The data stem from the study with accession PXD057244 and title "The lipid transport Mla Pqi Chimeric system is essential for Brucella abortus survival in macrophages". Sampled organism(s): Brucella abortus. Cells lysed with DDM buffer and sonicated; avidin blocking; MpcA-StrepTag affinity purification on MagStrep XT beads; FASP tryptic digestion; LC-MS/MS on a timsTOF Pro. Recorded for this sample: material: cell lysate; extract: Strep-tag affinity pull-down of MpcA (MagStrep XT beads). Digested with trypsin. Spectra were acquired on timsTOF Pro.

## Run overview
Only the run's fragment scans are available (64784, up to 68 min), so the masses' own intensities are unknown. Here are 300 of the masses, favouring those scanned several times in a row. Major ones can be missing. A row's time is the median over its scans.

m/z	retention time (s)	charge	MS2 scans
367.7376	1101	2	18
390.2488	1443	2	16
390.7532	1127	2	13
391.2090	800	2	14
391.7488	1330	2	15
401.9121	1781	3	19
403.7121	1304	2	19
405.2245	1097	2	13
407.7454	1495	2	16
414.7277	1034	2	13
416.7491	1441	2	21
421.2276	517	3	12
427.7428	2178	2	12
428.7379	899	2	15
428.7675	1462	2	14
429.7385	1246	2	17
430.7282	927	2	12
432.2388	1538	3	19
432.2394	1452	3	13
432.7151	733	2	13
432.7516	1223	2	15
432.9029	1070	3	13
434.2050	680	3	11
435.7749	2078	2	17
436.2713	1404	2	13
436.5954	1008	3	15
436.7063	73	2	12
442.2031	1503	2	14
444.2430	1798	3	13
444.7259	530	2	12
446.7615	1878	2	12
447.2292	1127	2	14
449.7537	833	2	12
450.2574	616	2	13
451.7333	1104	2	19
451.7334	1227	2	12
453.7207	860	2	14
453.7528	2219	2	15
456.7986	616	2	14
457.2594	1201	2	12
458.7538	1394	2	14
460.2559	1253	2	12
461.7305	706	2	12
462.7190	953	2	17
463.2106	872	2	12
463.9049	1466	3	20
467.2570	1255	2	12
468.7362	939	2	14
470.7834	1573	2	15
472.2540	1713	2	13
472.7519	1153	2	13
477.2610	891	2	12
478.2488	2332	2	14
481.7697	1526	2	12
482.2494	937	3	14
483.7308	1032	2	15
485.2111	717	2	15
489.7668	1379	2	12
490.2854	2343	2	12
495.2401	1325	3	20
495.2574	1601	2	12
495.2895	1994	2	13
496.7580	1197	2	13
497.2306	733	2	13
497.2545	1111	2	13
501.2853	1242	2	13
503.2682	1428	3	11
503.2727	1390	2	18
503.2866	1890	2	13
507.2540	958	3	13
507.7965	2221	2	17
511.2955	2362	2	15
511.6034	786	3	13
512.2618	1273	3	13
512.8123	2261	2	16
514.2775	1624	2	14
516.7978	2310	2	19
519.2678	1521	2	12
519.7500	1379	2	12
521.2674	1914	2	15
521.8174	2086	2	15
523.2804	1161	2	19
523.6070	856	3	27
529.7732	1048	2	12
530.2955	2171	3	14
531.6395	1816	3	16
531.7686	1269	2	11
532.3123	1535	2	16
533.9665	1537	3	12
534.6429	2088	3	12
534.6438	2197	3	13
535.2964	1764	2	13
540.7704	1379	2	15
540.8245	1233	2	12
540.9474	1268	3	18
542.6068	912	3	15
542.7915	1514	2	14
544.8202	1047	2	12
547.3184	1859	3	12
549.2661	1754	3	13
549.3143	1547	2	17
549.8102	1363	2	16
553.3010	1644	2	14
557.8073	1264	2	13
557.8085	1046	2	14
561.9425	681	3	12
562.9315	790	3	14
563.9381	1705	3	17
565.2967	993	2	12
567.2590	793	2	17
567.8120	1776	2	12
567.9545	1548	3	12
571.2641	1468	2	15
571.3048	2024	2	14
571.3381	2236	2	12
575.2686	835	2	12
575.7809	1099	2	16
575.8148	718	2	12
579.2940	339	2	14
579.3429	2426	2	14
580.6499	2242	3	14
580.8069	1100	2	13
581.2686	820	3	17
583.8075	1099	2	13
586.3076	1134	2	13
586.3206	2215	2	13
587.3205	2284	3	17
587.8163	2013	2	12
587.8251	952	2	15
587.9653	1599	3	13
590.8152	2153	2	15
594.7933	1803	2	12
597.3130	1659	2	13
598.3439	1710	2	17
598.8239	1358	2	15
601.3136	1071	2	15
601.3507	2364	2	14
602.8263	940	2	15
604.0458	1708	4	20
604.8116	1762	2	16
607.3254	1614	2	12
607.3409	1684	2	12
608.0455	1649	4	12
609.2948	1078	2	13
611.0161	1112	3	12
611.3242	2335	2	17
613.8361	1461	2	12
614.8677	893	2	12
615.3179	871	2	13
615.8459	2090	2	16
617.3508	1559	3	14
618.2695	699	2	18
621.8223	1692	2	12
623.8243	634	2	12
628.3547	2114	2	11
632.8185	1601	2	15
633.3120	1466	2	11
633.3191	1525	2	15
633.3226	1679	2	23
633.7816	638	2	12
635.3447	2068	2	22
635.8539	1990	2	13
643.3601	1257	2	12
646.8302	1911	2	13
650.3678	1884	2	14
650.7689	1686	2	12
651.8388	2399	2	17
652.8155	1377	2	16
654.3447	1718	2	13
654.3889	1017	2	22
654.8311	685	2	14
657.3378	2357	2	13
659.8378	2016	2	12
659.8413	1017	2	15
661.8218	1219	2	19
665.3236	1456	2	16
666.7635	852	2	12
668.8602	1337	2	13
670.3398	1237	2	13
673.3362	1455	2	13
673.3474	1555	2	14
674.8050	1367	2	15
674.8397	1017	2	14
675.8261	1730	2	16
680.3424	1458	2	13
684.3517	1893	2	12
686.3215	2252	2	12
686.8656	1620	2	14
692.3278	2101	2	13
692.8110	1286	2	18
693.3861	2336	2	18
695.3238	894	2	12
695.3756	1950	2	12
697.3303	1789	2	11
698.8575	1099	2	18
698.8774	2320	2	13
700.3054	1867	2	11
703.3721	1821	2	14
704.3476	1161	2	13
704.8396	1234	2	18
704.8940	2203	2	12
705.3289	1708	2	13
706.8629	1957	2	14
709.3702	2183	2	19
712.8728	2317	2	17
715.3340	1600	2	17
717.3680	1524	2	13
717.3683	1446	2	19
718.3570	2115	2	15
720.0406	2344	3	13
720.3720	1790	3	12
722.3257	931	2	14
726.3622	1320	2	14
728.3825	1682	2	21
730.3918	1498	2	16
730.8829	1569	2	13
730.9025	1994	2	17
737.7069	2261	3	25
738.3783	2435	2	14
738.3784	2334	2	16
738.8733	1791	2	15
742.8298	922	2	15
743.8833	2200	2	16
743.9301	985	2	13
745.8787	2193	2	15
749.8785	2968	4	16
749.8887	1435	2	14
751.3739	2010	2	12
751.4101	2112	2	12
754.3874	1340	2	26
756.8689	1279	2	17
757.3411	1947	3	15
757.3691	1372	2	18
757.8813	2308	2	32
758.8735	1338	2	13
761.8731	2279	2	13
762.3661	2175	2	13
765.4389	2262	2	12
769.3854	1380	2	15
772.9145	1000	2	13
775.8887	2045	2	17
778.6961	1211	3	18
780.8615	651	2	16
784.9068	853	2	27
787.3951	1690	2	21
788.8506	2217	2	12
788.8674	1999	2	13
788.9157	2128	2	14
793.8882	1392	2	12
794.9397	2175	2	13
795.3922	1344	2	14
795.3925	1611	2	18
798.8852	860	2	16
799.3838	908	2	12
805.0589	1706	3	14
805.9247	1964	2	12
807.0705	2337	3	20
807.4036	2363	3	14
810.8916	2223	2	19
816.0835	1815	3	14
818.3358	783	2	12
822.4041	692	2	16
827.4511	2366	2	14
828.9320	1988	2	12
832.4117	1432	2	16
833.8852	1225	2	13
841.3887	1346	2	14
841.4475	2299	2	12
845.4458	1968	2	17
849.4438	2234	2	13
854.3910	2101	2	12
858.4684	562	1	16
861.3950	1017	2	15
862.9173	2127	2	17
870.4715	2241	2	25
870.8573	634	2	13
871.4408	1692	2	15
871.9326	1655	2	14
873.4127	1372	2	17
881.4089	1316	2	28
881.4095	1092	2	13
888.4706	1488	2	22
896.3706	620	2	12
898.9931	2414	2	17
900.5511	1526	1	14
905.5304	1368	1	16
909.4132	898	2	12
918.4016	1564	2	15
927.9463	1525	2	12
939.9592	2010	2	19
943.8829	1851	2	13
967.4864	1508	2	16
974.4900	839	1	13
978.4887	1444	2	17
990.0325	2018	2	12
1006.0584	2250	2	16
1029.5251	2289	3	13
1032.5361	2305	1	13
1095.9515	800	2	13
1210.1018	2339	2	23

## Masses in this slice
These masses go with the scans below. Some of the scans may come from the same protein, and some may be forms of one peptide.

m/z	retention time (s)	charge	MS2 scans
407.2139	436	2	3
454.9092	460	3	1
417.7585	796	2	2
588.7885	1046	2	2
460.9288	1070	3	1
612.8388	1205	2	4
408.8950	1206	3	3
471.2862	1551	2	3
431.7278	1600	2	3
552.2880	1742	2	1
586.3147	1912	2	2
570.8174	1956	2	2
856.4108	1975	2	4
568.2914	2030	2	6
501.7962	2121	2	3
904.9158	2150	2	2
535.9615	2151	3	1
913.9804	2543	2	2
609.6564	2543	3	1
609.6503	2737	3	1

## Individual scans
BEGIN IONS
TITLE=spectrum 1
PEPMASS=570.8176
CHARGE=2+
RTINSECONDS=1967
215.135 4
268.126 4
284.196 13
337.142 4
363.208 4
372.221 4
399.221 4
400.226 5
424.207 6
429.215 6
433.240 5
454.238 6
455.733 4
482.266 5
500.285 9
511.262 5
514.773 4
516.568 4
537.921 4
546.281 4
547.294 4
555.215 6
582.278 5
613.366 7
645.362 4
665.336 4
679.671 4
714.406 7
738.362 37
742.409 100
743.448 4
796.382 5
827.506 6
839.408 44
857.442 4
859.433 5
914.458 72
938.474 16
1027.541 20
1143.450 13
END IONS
Likeliest peptide: LIGDPVELER
Confidence: firm, 99%
Runners-up: n/a
Protein: Thioredoxin (trx-2, Q579B4)
Identified fragments:
mz,ion
546.281,y4
645.362,y5
742.409,y6
857.442,y7
429.215,y7++
914.458,y8
1027.541,y9
284.196,b3
399.221,b4
400.226,y3-NH3

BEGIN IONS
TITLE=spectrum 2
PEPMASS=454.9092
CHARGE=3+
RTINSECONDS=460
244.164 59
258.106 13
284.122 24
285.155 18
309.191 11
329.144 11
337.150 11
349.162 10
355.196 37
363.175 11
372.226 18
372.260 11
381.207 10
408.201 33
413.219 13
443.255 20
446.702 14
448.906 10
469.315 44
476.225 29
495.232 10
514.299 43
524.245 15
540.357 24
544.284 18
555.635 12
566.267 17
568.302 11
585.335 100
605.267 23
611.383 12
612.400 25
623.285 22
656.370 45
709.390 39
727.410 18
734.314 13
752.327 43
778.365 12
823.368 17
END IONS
Likeliest peptide: AGAHASAGEAAPKPK
Confidence: firm, 99%
Runners-up: n/a
Protein: ATP-dependent RNA helicase, DEAD/DEAH box family (BruAb1_1057, Q57D79)
Identified fragments:
mz,ion
244.164,y2
372.260,y3
469.315,y4
540.357,y5
611.383,y6
408.201,b5
495.232,b6
566.267,b7
623.285,b8
752.327,b9
823.368,b10
734.314,b9-H2O
448.906,prec-H2O+++
258.106,internal AGE
329.144,internal AGEA

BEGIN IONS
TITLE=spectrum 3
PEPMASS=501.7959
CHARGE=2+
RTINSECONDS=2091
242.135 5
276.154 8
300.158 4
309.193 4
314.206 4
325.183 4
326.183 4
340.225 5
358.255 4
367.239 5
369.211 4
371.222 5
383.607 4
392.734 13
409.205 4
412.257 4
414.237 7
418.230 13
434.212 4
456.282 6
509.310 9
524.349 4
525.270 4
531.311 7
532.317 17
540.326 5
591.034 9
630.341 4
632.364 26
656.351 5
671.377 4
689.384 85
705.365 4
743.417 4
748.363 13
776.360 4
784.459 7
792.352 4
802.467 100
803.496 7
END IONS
Likeliest peptide: SLLGTLAAEK
Confidence: firm, 99%
Runners-up: n/a
Protein: Thioredoxin (trx-2, Q579B4)
Identified fragments:
mz,ion
276.154,y2
418.230,y4
531.311,y5
632.364,y6
689.384,y7
802.467,y8
314.206,b3
371.222,b4
671.377,y7-H2O
784.459,y8-H2O
392.734,y8-H2O++

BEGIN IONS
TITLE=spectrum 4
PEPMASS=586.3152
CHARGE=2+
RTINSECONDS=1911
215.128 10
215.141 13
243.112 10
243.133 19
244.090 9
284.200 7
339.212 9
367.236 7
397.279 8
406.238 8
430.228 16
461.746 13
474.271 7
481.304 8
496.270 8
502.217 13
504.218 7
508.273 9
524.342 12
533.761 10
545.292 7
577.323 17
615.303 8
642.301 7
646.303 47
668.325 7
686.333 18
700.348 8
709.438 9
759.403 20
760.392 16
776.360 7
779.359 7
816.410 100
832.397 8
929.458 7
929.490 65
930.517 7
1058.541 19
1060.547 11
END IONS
Likeliest peptide: LEIGLTDDAPK
Confidence: firm, 99%
Runners-up: n/a
Protein: DNA polymerase III subunit gamma/tau (dnaX, Q57FY0)
Identified fragments:
mz,ion
430.228,y4
646.303,y6
816.410,y8
929.490,y9
1058.541,y10
243.133,b2
215.141,a2

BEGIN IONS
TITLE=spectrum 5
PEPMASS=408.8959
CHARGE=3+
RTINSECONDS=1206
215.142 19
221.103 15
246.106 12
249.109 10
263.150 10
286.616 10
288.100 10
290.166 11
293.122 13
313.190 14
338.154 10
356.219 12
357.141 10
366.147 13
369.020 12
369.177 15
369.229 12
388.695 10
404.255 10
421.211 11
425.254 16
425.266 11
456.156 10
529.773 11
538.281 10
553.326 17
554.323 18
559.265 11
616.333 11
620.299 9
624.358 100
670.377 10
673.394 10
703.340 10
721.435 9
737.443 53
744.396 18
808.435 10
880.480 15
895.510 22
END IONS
Likeliest peptide: IESGTLAQHLR
Confidence: firm, 99%
Runners-up: n/a
Protein: DNA polymerase III subunit gamma/tau (dnaX, Q57FY0)
Identified fragments:
mz,ion
425.266,y3
553.326,y4
624.358,y5
737.443,y6
369.229,y6++
895.510,y8
369.177,b4-H2O
215.142,a2
313.190,internal LAQ

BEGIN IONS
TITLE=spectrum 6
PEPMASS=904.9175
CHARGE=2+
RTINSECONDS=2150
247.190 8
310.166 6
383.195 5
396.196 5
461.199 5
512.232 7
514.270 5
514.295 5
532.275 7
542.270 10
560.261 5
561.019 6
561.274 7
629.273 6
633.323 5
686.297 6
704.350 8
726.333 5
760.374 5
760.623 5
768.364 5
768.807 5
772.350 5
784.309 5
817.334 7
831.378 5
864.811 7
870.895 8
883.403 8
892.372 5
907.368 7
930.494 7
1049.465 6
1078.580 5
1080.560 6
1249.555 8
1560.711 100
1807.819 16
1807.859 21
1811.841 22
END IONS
Likeliest peptide: FTPDVAEDVSLSEDER
Confidence: good, 90%
Runners-up: n/a
Protein: DNA polymerase III subunit gamma/tau (dnaX, Q57FY0)
Identified fragments:
mz,ion
1049.465,y9
1249.555,y11
1560.711,y14
831.378,y15++
461.199,b4
560.261,b5
772.350,y14-NH3++
542.270,b5-H2O
532.275,a5
512.232,internal PDVAE

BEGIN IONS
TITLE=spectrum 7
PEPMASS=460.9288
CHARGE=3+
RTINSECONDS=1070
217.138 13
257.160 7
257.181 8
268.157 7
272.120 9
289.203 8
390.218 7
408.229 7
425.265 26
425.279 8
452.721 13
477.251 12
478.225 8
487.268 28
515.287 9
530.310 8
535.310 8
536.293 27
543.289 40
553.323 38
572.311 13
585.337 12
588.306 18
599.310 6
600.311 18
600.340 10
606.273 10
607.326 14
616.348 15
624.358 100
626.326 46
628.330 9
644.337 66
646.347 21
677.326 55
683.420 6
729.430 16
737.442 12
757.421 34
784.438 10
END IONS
Relative to scan 5, this peptide measures about 156.10 Da heavier. Recurring here: scan 5's y3, y4, y5 and y6.
Likeliest peptide: RIESGTLAQHLR
Confidence: good, 90%
Runners-up: n/a
Protein: DNA polymerase III subunit gamma/tau (dnaX, Q57FY0)
Identified fragments:
mz,ion
425.265,y3
553.323,y4
624.358,y5
737.442,y6
543.289,b5
644.337,b6
757.421,b7
535.310,y4-H2O
536.293,y4-NH3
607.326,y5-NH3
626.326,b6-H2O
729.430,a7

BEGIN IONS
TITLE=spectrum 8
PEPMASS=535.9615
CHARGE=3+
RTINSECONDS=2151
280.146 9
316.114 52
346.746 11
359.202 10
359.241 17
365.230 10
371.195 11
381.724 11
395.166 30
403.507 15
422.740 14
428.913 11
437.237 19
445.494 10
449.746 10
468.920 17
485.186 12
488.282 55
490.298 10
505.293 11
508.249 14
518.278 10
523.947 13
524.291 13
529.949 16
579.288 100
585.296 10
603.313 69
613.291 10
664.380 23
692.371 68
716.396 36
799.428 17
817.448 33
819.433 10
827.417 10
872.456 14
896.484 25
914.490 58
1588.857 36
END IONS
Likeliest peptide: LAHAADLPTLDEAIR
Confidence: firm, 98%
Runners-up: n/a
Protein: DNA polymerase III subunit gamma/tau (dnaX, Q57FY0)
Identified fragments:
mz,ion
359.241,y3
488.282,y4
603.313,y5
716.396,y6
817.448,y7
914.490,y8
579.288,b6
692.371,b7
585.296,y5-H2O
799.428,y7-H2O
896.484,y8-H2O
505.293,y9-H2O++
872.456,b9-H2O
664.380,a7
529.949,prec-H2O+++
316.114,internal DEA
371.195,internal AADL
395.166,internal HAAD

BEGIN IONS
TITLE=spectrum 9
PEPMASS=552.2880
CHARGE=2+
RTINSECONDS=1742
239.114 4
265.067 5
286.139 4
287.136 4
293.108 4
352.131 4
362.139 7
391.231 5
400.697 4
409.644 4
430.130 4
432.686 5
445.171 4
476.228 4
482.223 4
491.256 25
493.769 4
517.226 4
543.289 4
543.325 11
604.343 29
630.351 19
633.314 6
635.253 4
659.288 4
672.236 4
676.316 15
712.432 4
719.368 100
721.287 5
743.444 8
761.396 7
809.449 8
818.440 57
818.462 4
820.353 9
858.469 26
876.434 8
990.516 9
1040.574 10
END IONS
Likeliest peptide: DGLVDLSQTR
Confidence: good, 90%
Runners-up: n/a
Protein: ATP-dependent RNA helicase, DEAD/DEAH box family (BruAb1_1057, Q57D79)
Identified fragments:
mz,ion
491.256,y4
604.343,y5
719.368,y6
818.440,y7
286.139,b3
482.223,b5-H2O
543.289,prec-H2O++
Looks chimeric with: VM[Oxidation]DLSPTGIR, 2+, precursor 552.79. Ions: b3 362.139, y5 543.325, y7 743.444, y8 858.469

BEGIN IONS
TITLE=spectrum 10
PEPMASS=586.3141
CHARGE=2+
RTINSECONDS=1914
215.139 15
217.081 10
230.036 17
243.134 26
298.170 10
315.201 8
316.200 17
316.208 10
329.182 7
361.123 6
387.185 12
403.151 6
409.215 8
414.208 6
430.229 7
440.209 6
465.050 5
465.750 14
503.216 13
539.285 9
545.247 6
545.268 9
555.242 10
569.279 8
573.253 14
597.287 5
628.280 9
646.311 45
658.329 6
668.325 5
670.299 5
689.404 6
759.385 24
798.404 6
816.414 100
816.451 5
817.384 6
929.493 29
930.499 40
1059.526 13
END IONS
Same precursor as scan 4 and at about the same time. Recurring here: that scan's b2, y4, y6, y8 and y9.
Likeliest peptide: LEIGLTDDAPK
Confidence: firm, 99%
Runners-up: n/a
Protein: DNA polymerase III subunit gamma/tau (dnaX, Q57FY0)
Identified fragments:
mz,ion
315.201,y3
430.229,y4
545.247,y5
646.311,y6
759.385,y7
816.414,y8
929.493,y9
243.134,b2
798.404,y8-H2O
215.139,a2
217.081,internal TD
387.185,internal GLTD

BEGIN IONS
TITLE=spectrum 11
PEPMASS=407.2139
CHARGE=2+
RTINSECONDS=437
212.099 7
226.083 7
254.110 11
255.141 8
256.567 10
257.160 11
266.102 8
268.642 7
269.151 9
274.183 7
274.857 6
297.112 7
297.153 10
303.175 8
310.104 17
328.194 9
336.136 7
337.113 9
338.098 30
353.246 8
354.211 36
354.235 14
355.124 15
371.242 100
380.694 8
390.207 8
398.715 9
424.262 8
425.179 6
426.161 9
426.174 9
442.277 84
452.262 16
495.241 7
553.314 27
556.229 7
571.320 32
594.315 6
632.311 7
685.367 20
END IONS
Likeliest peptide: QNEAPVR
Confidence: firm, 99%
Runners-up: n/a
Protein: Thioredoxin (trx-2, Q579B4)
Identified fragments:
mz,ion
274.183,y2
371.242,y3
442.277,y4
571.320,y5
685.367,y6
257.160,y2-NH3
354.211,y3-NH3
553.314,y5-H2O
226.083,b2-NH3
355.124,b3-NH3
425.179,b4-H2O
426.161,b4-NH3

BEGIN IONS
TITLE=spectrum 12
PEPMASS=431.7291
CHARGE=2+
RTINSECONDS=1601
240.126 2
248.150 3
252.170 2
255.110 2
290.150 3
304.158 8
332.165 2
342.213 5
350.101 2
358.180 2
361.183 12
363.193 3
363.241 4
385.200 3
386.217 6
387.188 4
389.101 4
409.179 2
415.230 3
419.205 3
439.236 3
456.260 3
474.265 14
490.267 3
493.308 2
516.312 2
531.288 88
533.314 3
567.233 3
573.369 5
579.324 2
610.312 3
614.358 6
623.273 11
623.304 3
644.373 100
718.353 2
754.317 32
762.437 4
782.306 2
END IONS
Likeliest peptide: SMLGLADR
Confidence: firm, 99%
Runners-up: n/a
Protein: DNA polymerase III subunit gamma/tau (dnaX, Q57FY0)
Identified fragments:
mz,ion
290.150,y2
361.183,y3
474.265,y4
531.288,y5
644.373,y6
332.165,b3
456.260,y4-H2O

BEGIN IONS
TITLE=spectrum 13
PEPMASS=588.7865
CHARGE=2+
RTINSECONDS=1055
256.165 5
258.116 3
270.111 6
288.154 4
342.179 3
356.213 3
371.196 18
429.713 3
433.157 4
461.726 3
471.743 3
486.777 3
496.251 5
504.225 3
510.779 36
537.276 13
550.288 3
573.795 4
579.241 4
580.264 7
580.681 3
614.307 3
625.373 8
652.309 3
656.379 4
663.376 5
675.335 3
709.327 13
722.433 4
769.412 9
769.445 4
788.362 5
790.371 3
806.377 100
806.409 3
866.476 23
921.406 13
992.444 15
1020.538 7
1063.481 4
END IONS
Likeliest peptide: LAADPGDYQAR
Confidence: firm, 99%
Runners-up: n/a
Protein: Thioredoxin (trx-2, Q579B4)
Identified fragments:
mz,ion
537.276,y4
652.309,y5
709.327,y6
806.377,y7
921.406,y8
992.444,y9
1063.481,y10
256.165,b3
371.196,b4
788.362,y7-H2O
580.264,prec-NH3++
270.111,internal DPG

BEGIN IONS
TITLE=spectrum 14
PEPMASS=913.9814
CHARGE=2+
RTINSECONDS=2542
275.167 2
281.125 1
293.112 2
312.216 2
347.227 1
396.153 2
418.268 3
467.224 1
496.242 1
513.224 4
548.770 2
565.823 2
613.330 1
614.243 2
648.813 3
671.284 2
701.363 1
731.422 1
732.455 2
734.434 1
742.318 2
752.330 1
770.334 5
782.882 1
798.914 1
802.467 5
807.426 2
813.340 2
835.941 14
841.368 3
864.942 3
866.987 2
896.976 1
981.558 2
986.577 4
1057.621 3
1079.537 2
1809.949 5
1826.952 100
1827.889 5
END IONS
Likeliest peptide: VGGPSDQEAALAEAIATVK
Confidence: firm, 99%
Runners-up: n/a
Protein: Thioredoxin (trx-2, Q579B4)
Identified fragments:
mz,ion
347.227,y3
418.268,y4
731.422,y7
802.467,y8
986.577,y10
1057.621,y11
807.426,y16++
835.941,y17++
513.224,b6
770.334,b8
841.368,b9
798.914,y16-NH3++
752.330,b8-H2O
1826.952,prec

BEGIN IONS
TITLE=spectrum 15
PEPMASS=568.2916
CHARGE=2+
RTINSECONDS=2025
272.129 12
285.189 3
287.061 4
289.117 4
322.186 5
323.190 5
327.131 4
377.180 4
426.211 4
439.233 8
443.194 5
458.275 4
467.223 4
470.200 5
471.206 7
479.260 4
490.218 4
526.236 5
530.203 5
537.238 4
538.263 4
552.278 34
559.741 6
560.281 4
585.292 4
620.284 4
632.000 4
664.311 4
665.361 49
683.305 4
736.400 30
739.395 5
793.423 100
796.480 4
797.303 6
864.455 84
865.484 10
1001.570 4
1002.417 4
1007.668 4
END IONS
Likeliest peptide: GDVAGALTEFR
Confidence: firm, 99%
Runners-up: n/a
Protein: DNA polymerase III subunit gamma/tau (dnaX, Q57FY0)
Identified fragments:
mz,ion
322.186,y2
552.278,y4
665.361,y5
736.400,y6
793.423,y7
864.455,y8
272.129,b3

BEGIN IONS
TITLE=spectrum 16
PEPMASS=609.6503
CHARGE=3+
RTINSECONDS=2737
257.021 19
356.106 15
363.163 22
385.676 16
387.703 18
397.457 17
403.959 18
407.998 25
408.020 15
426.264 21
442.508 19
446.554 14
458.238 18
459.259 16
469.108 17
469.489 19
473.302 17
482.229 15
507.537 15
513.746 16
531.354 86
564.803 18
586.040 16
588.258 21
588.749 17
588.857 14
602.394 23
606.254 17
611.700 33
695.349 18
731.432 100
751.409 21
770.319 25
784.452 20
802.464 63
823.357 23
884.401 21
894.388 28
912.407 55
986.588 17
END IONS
The same neutral mass as scan 14, in a different charge state, but 3 min later. Shared peaks include that scan's b8, y7, y8 and y10.
Likeliest peptide: VGGPSDQEAALAEAIATVK
Confidence: good, 90%
Runners-up: n/a
Protein: Thioredoxin (trx-2, Q579B4)
Identified fragments:
mz,ion
531.354,y5
602.394,y6
731.432,y7
802.464,y8
986.588,y10
770.319,b8
912.407,b10
784.452,y8-H2O
823.357,b9-H2O
894.388,b10-H2O

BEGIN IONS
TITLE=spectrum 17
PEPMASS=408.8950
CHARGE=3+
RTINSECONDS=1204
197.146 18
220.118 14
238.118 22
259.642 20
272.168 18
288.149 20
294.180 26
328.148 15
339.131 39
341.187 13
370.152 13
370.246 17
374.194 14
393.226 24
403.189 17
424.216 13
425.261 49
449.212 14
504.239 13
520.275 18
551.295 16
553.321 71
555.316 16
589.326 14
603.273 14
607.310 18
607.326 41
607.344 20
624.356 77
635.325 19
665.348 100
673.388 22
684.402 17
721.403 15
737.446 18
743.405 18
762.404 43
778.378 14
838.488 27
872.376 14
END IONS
The same precursor as scan 5 and at about the same time. The peaks in common include scan 5's y3, y4, y5 and y6.
Likeliest peptide: IESGTLAQHLR
Confidence: firm, 99%
Runners-up: n/a
Protein: DNA polymerase III subunit gamma/tau (dnaX, Q57FY0)
Identified fragments:
mz,ion
425.261,y3
553.321,y4
624.356,y5
737.446,y6
838.488,y7
607.326,y5-NH3

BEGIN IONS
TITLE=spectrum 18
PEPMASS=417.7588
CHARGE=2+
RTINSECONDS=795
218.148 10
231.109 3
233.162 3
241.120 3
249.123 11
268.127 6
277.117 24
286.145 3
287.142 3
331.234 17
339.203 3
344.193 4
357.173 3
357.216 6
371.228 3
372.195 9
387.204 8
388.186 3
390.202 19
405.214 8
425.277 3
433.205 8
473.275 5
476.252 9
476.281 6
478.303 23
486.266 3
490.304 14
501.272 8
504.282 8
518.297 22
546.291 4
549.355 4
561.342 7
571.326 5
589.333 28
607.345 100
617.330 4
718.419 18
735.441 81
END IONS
Likeliest peptide: VKEFIAK
Confidence: firm, 99%
Runners-up: n/a
Protein: Thioredoxin (trx-2, Q579B4)
Identified fragments:
mz,ion
218.148,y2
331.234,y3
478.303,y4
607.345,y5
735.441,y6
357.216,b3
504.282,b4
589.333,y5-H2O
718.419,y6-NH3
339.203,b3-H2O
249.123,internal EF-CO
277.117,internal EF
372.195,internal EFI-H2O
387.204,internal KEF-H2O
390.202,internal EFI
405.214,internal KEF
518.297,internal KEFI

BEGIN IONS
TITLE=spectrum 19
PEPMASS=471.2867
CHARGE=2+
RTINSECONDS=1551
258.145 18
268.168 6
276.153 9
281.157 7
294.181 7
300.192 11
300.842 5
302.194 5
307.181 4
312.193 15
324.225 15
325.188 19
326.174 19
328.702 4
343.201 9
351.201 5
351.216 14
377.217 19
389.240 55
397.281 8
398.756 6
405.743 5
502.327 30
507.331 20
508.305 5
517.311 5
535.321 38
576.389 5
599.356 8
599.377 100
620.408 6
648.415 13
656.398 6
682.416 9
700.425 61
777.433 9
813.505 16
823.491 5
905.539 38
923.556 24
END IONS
Likeliest peptide: QLTPIIEK
Confidence: firm, 99%
Runners-up: n/a
Protein: Thioredoxin (trx-2, Q579B4)
Identified fragments:
mz,ion
276.153,y2
389.240,y3
502.327,y4
599.377,y5
300.192,y5++
700.425,y6
813.505,y7
343.201,b3
258.145,y2-H2O
682.416,y6-H2O
325.188,b3-H2O
326.174,b3-NH3
535.321,b5-H2O
648.415,b6-H2O
294.181,internal LTP-H2O
312.193,internal LTP

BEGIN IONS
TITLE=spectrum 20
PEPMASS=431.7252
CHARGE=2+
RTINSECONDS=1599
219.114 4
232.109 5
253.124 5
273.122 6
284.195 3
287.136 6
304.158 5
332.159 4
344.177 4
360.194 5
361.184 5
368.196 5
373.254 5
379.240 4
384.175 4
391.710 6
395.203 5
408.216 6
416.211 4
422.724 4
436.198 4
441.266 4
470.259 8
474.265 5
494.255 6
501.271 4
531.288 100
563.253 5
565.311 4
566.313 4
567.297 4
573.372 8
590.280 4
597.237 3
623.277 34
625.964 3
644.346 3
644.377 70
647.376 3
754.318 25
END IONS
Same precursor as scan 12 and at about the same time. Recurring here: scan 12's b3, y3, y4, y5 and y6.
Likeliest peptide: SMLGLADR
Confidence: firm, 99%
Runners-up: n/a
Protein: DNA polymerase III subunit gamma/tau (dnaX, Q57FY0)
Identified fragments:
mz,ion
361.184,y3
474.265,y4
531.288,y5
644.377,y6
332.159,b3
273.122,y2-NH3
422.724,prec-H2O++
284.195,internal LGL

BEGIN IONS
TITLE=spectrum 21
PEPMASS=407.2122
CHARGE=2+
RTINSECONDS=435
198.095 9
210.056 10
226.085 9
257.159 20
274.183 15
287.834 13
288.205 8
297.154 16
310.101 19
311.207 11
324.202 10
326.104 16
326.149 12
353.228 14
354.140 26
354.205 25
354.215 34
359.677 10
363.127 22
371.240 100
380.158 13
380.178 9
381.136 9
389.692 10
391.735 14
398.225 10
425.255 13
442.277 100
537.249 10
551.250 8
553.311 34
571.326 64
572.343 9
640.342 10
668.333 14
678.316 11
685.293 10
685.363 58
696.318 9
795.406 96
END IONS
The same precursor as scan 11 and at about the same time. Shared peaks include scan 11's y3, y4, y5 and y6.
Likeliest peptide: QNEAPVR
Confidence: good, 90%
Runners-up: n/a
Protein: Thioredoxin (trx-2, Q579B4)
Identified fragments:
mz,ion
371.240,y3
442.277,y4
571.326,y5
685.363,y6
257.159,y2-NH3
353.228,y3-H2O
354.215,y3-NH3
425.255,y4-NH3
553.311,y5-H2O
668.333,y6-NH3
226.085,b2-NH3
354.140,b3-H2O

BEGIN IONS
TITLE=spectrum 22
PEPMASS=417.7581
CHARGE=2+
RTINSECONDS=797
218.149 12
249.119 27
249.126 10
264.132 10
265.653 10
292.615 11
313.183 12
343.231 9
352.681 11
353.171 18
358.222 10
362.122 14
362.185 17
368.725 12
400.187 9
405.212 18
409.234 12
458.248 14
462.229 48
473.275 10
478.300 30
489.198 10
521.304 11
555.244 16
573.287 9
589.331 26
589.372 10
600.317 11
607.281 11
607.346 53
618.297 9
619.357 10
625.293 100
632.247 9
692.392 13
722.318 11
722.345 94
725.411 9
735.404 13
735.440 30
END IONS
Same precursor as scan 18 and at about the same time. The peaks in common include that scan's y2, y4, y5 and y6.
Likeliest peptide: VKEFIAK
Confidence: good, 95%
Runners-up: n/a
Protein: Thioredoxin (trx-2, Q579B4)
Identified fragments:
mz,ion
218.149,y2
478.300,y4
607.346,y5
735.440,y6
589.331,y5-H2O

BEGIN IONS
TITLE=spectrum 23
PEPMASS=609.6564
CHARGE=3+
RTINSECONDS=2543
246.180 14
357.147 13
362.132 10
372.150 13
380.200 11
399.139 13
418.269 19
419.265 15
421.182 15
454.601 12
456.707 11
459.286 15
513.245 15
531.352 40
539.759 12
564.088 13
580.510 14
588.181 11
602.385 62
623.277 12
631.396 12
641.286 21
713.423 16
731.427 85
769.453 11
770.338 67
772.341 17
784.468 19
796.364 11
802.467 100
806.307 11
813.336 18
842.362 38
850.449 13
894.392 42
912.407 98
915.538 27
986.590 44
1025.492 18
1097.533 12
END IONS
The same neutral mass as scan 14, in a different charge state and at about the same time. The peaks in common include that scan's b8, y4, y7, y8 and y10.
Likeliest peptide: VGGPSDQEAALAEAIATVK
Confidence: firm, 99%
Runners-up: n/a
Protein: Thioredoxin (trx-2, Q579B4)
Identified fragments:
mz,ion
246.180,y2
418.269,y4
531.352,y5
602.385,y6
731.427,y7
802.467,y8
915.538,y9
986.590,y10
641.286,b7
770.338,b8
912.407,b10
1025.492,b11
713.423,y7-H2O
784.468,y8-H2O
380.200,b5-H2O
623.277,b7-H2O
894.392,b10-H2O

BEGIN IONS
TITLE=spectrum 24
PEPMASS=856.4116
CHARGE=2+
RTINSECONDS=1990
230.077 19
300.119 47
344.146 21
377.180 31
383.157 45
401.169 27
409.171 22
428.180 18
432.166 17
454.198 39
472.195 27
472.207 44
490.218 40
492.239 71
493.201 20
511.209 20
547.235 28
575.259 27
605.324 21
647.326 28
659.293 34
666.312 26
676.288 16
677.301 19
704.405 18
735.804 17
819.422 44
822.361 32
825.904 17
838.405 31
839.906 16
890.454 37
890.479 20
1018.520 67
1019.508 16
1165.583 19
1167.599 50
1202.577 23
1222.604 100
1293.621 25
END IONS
Likeliest peptide: DTTTAGFQADVITESR
Confidence: firm, 99%
Runners-up: n/a
Protein: Thioredoxin (trx-2, Q579B4)
Identified fragments:
mz,ion
492.239,y4
605.324,y5
704.405,y6
819.422,y7
890.454,y8
1018.520,y9
1165.583,y10
1222.604,y11
1293.621,y12
647.326,y12++
490.218,b5
547.235,b6
822.361,b8
300.119,b3-H2O
401.169,b4-H2O
472.207,b5-H2O
676.288,b7-H2O
1202.577,b12-H2O
377.180,internal TAGF

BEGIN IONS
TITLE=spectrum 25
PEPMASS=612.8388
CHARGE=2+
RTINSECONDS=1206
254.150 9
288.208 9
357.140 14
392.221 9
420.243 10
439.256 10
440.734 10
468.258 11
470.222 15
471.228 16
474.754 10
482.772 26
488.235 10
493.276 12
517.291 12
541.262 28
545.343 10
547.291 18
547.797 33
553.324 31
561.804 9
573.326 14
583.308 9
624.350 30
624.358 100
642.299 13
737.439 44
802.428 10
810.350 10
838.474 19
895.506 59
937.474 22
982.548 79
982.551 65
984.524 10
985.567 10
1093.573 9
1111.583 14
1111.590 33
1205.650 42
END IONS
The same neutral mass as scan 17, at another charge and at about the same time. Shared peaks include that scan's y4, y5, y6 and y7.
Likeliest peptide: IESGTLAQHLR
Confidence: firm, 99%
Runners-up: n/a
Protein: DNA polymerase III subunit gamma/tau (dnaX, Q57FY0)
Identified fragments:
mz,ion
288.208,y2
553.324,y4
624.358,y5
737.439,y6
838.474,y7
895.506,y8
982.548,y9
1111.583,y10
488.235,b5
937.474,b9
439.256,y8-H2O++
482.772,y9-H2O++
1093.573,y10-H2O
547.291,y10-H2O++
470.222,b5-H2O
583.308,b6-H2O

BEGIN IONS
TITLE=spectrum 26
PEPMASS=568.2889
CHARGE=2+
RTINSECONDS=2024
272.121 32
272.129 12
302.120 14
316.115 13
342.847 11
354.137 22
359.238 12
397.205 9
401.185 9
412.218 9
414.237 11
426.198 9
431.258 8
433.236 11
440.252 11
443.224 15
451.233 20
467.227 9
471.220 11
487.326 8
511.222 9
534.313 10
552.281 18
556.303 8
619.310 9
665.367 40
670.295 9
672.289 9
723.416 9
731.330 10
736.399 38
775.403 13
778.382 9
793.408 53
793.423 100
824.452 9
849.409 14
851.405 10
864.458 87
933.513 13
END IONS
The same precursor as scan 15 and at about the same time. The peaks in common include scan 15's b3, y4, y5, y6, y7 and y8.
Likeliest peptide: GDVAGALTEFR
Confidence: firm, 99%
Runners-up: n/a
Protein: DNA polymerase III subunit gamma/tau (dnaX, Q57FY0)
Identified fragments:
mz,ion
451.233,y3
552.281,y4
665.367,y5
736.399,y6
793.423,y7
864.458,y8
272.121,b3
471.220,b6
775.403,y7-H2O
443.224,a6

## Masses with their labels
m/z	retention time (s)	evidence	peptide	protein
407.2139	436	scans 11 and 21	QNEAPVR	trx-2
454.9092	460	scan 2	AGAHASAGEAAPKPK	ATP-dependent RNA helicase, DEAD/DEAH box family (Q57D79)
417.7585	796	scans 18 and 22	VKEFIAK	trx-2
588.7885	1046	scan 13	LAADPGDYQAR	trx-2
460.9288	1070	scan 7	RIESGTLAQHLR	dnaX
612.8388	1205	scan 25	IESGTLAQHLR	dnaX
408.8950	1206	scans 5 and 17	IESGTLAQHLR	dnaX
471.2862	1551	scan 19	QLTPIIEK	trx-2
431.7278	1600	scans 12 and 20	SMLGLADR	dnaX
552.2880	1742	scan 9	DGLVDLSQTR	ATP-dependent RNA helicase, DEAD/DEAH box family (Q57D79)
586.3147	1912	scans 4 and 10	LEIGLTDDAPK	dnaX
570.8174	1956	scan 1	LIGDPVELER	trx-2
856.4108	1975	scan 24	DTTTAGFQADVITESR	trx-2
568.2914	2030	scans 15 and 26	GDVAGALTEFR	dnaX
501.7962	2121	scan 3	SLLGTLAAEK	trx-2
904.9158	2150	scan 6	FTPDVAEDVSLSEDER	dnaX
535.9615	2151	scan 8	LAHAADLPTLDEAIR	dnaX
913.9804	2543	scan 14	VGGPSDQEAALAEAIATVK	trx-2
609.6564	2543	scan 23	VGGPSDQEAALAEAIATVK	trx-2
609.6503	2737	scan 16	VGGPSDQEAALAEAIATVK	trx-2

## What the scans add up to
- Scans 1, 3, 11, 13, 14, 16, 18, 19, 21, 22, 23 and 24: 8 peptides of Thioredoxin (trx-2, Q579B4). These scans cover residues 45-60, 78-85, 140-165, 212-228, 242-251 and 253-263 of its 329 residues.
- Scans 2 and 9: 2 peptides of ATP-dependent RNA helicase, DEAD/DEAH box family (BruAb1_1057, Q57D79). These scans cover residues 227-236 and 505-519 of its 531 residues.
- Scans 4, 5, 6, 7, 8, 10, 12, 15, 17, 20, 25 and 26: 7 peptides of DNA polymerase III subunit gamma/tau (dnaX, Q57FY0). These scans cover residues 188-199, 250-257, 270-280, 308-323, 369-383 and 496-506 of its 602 residues.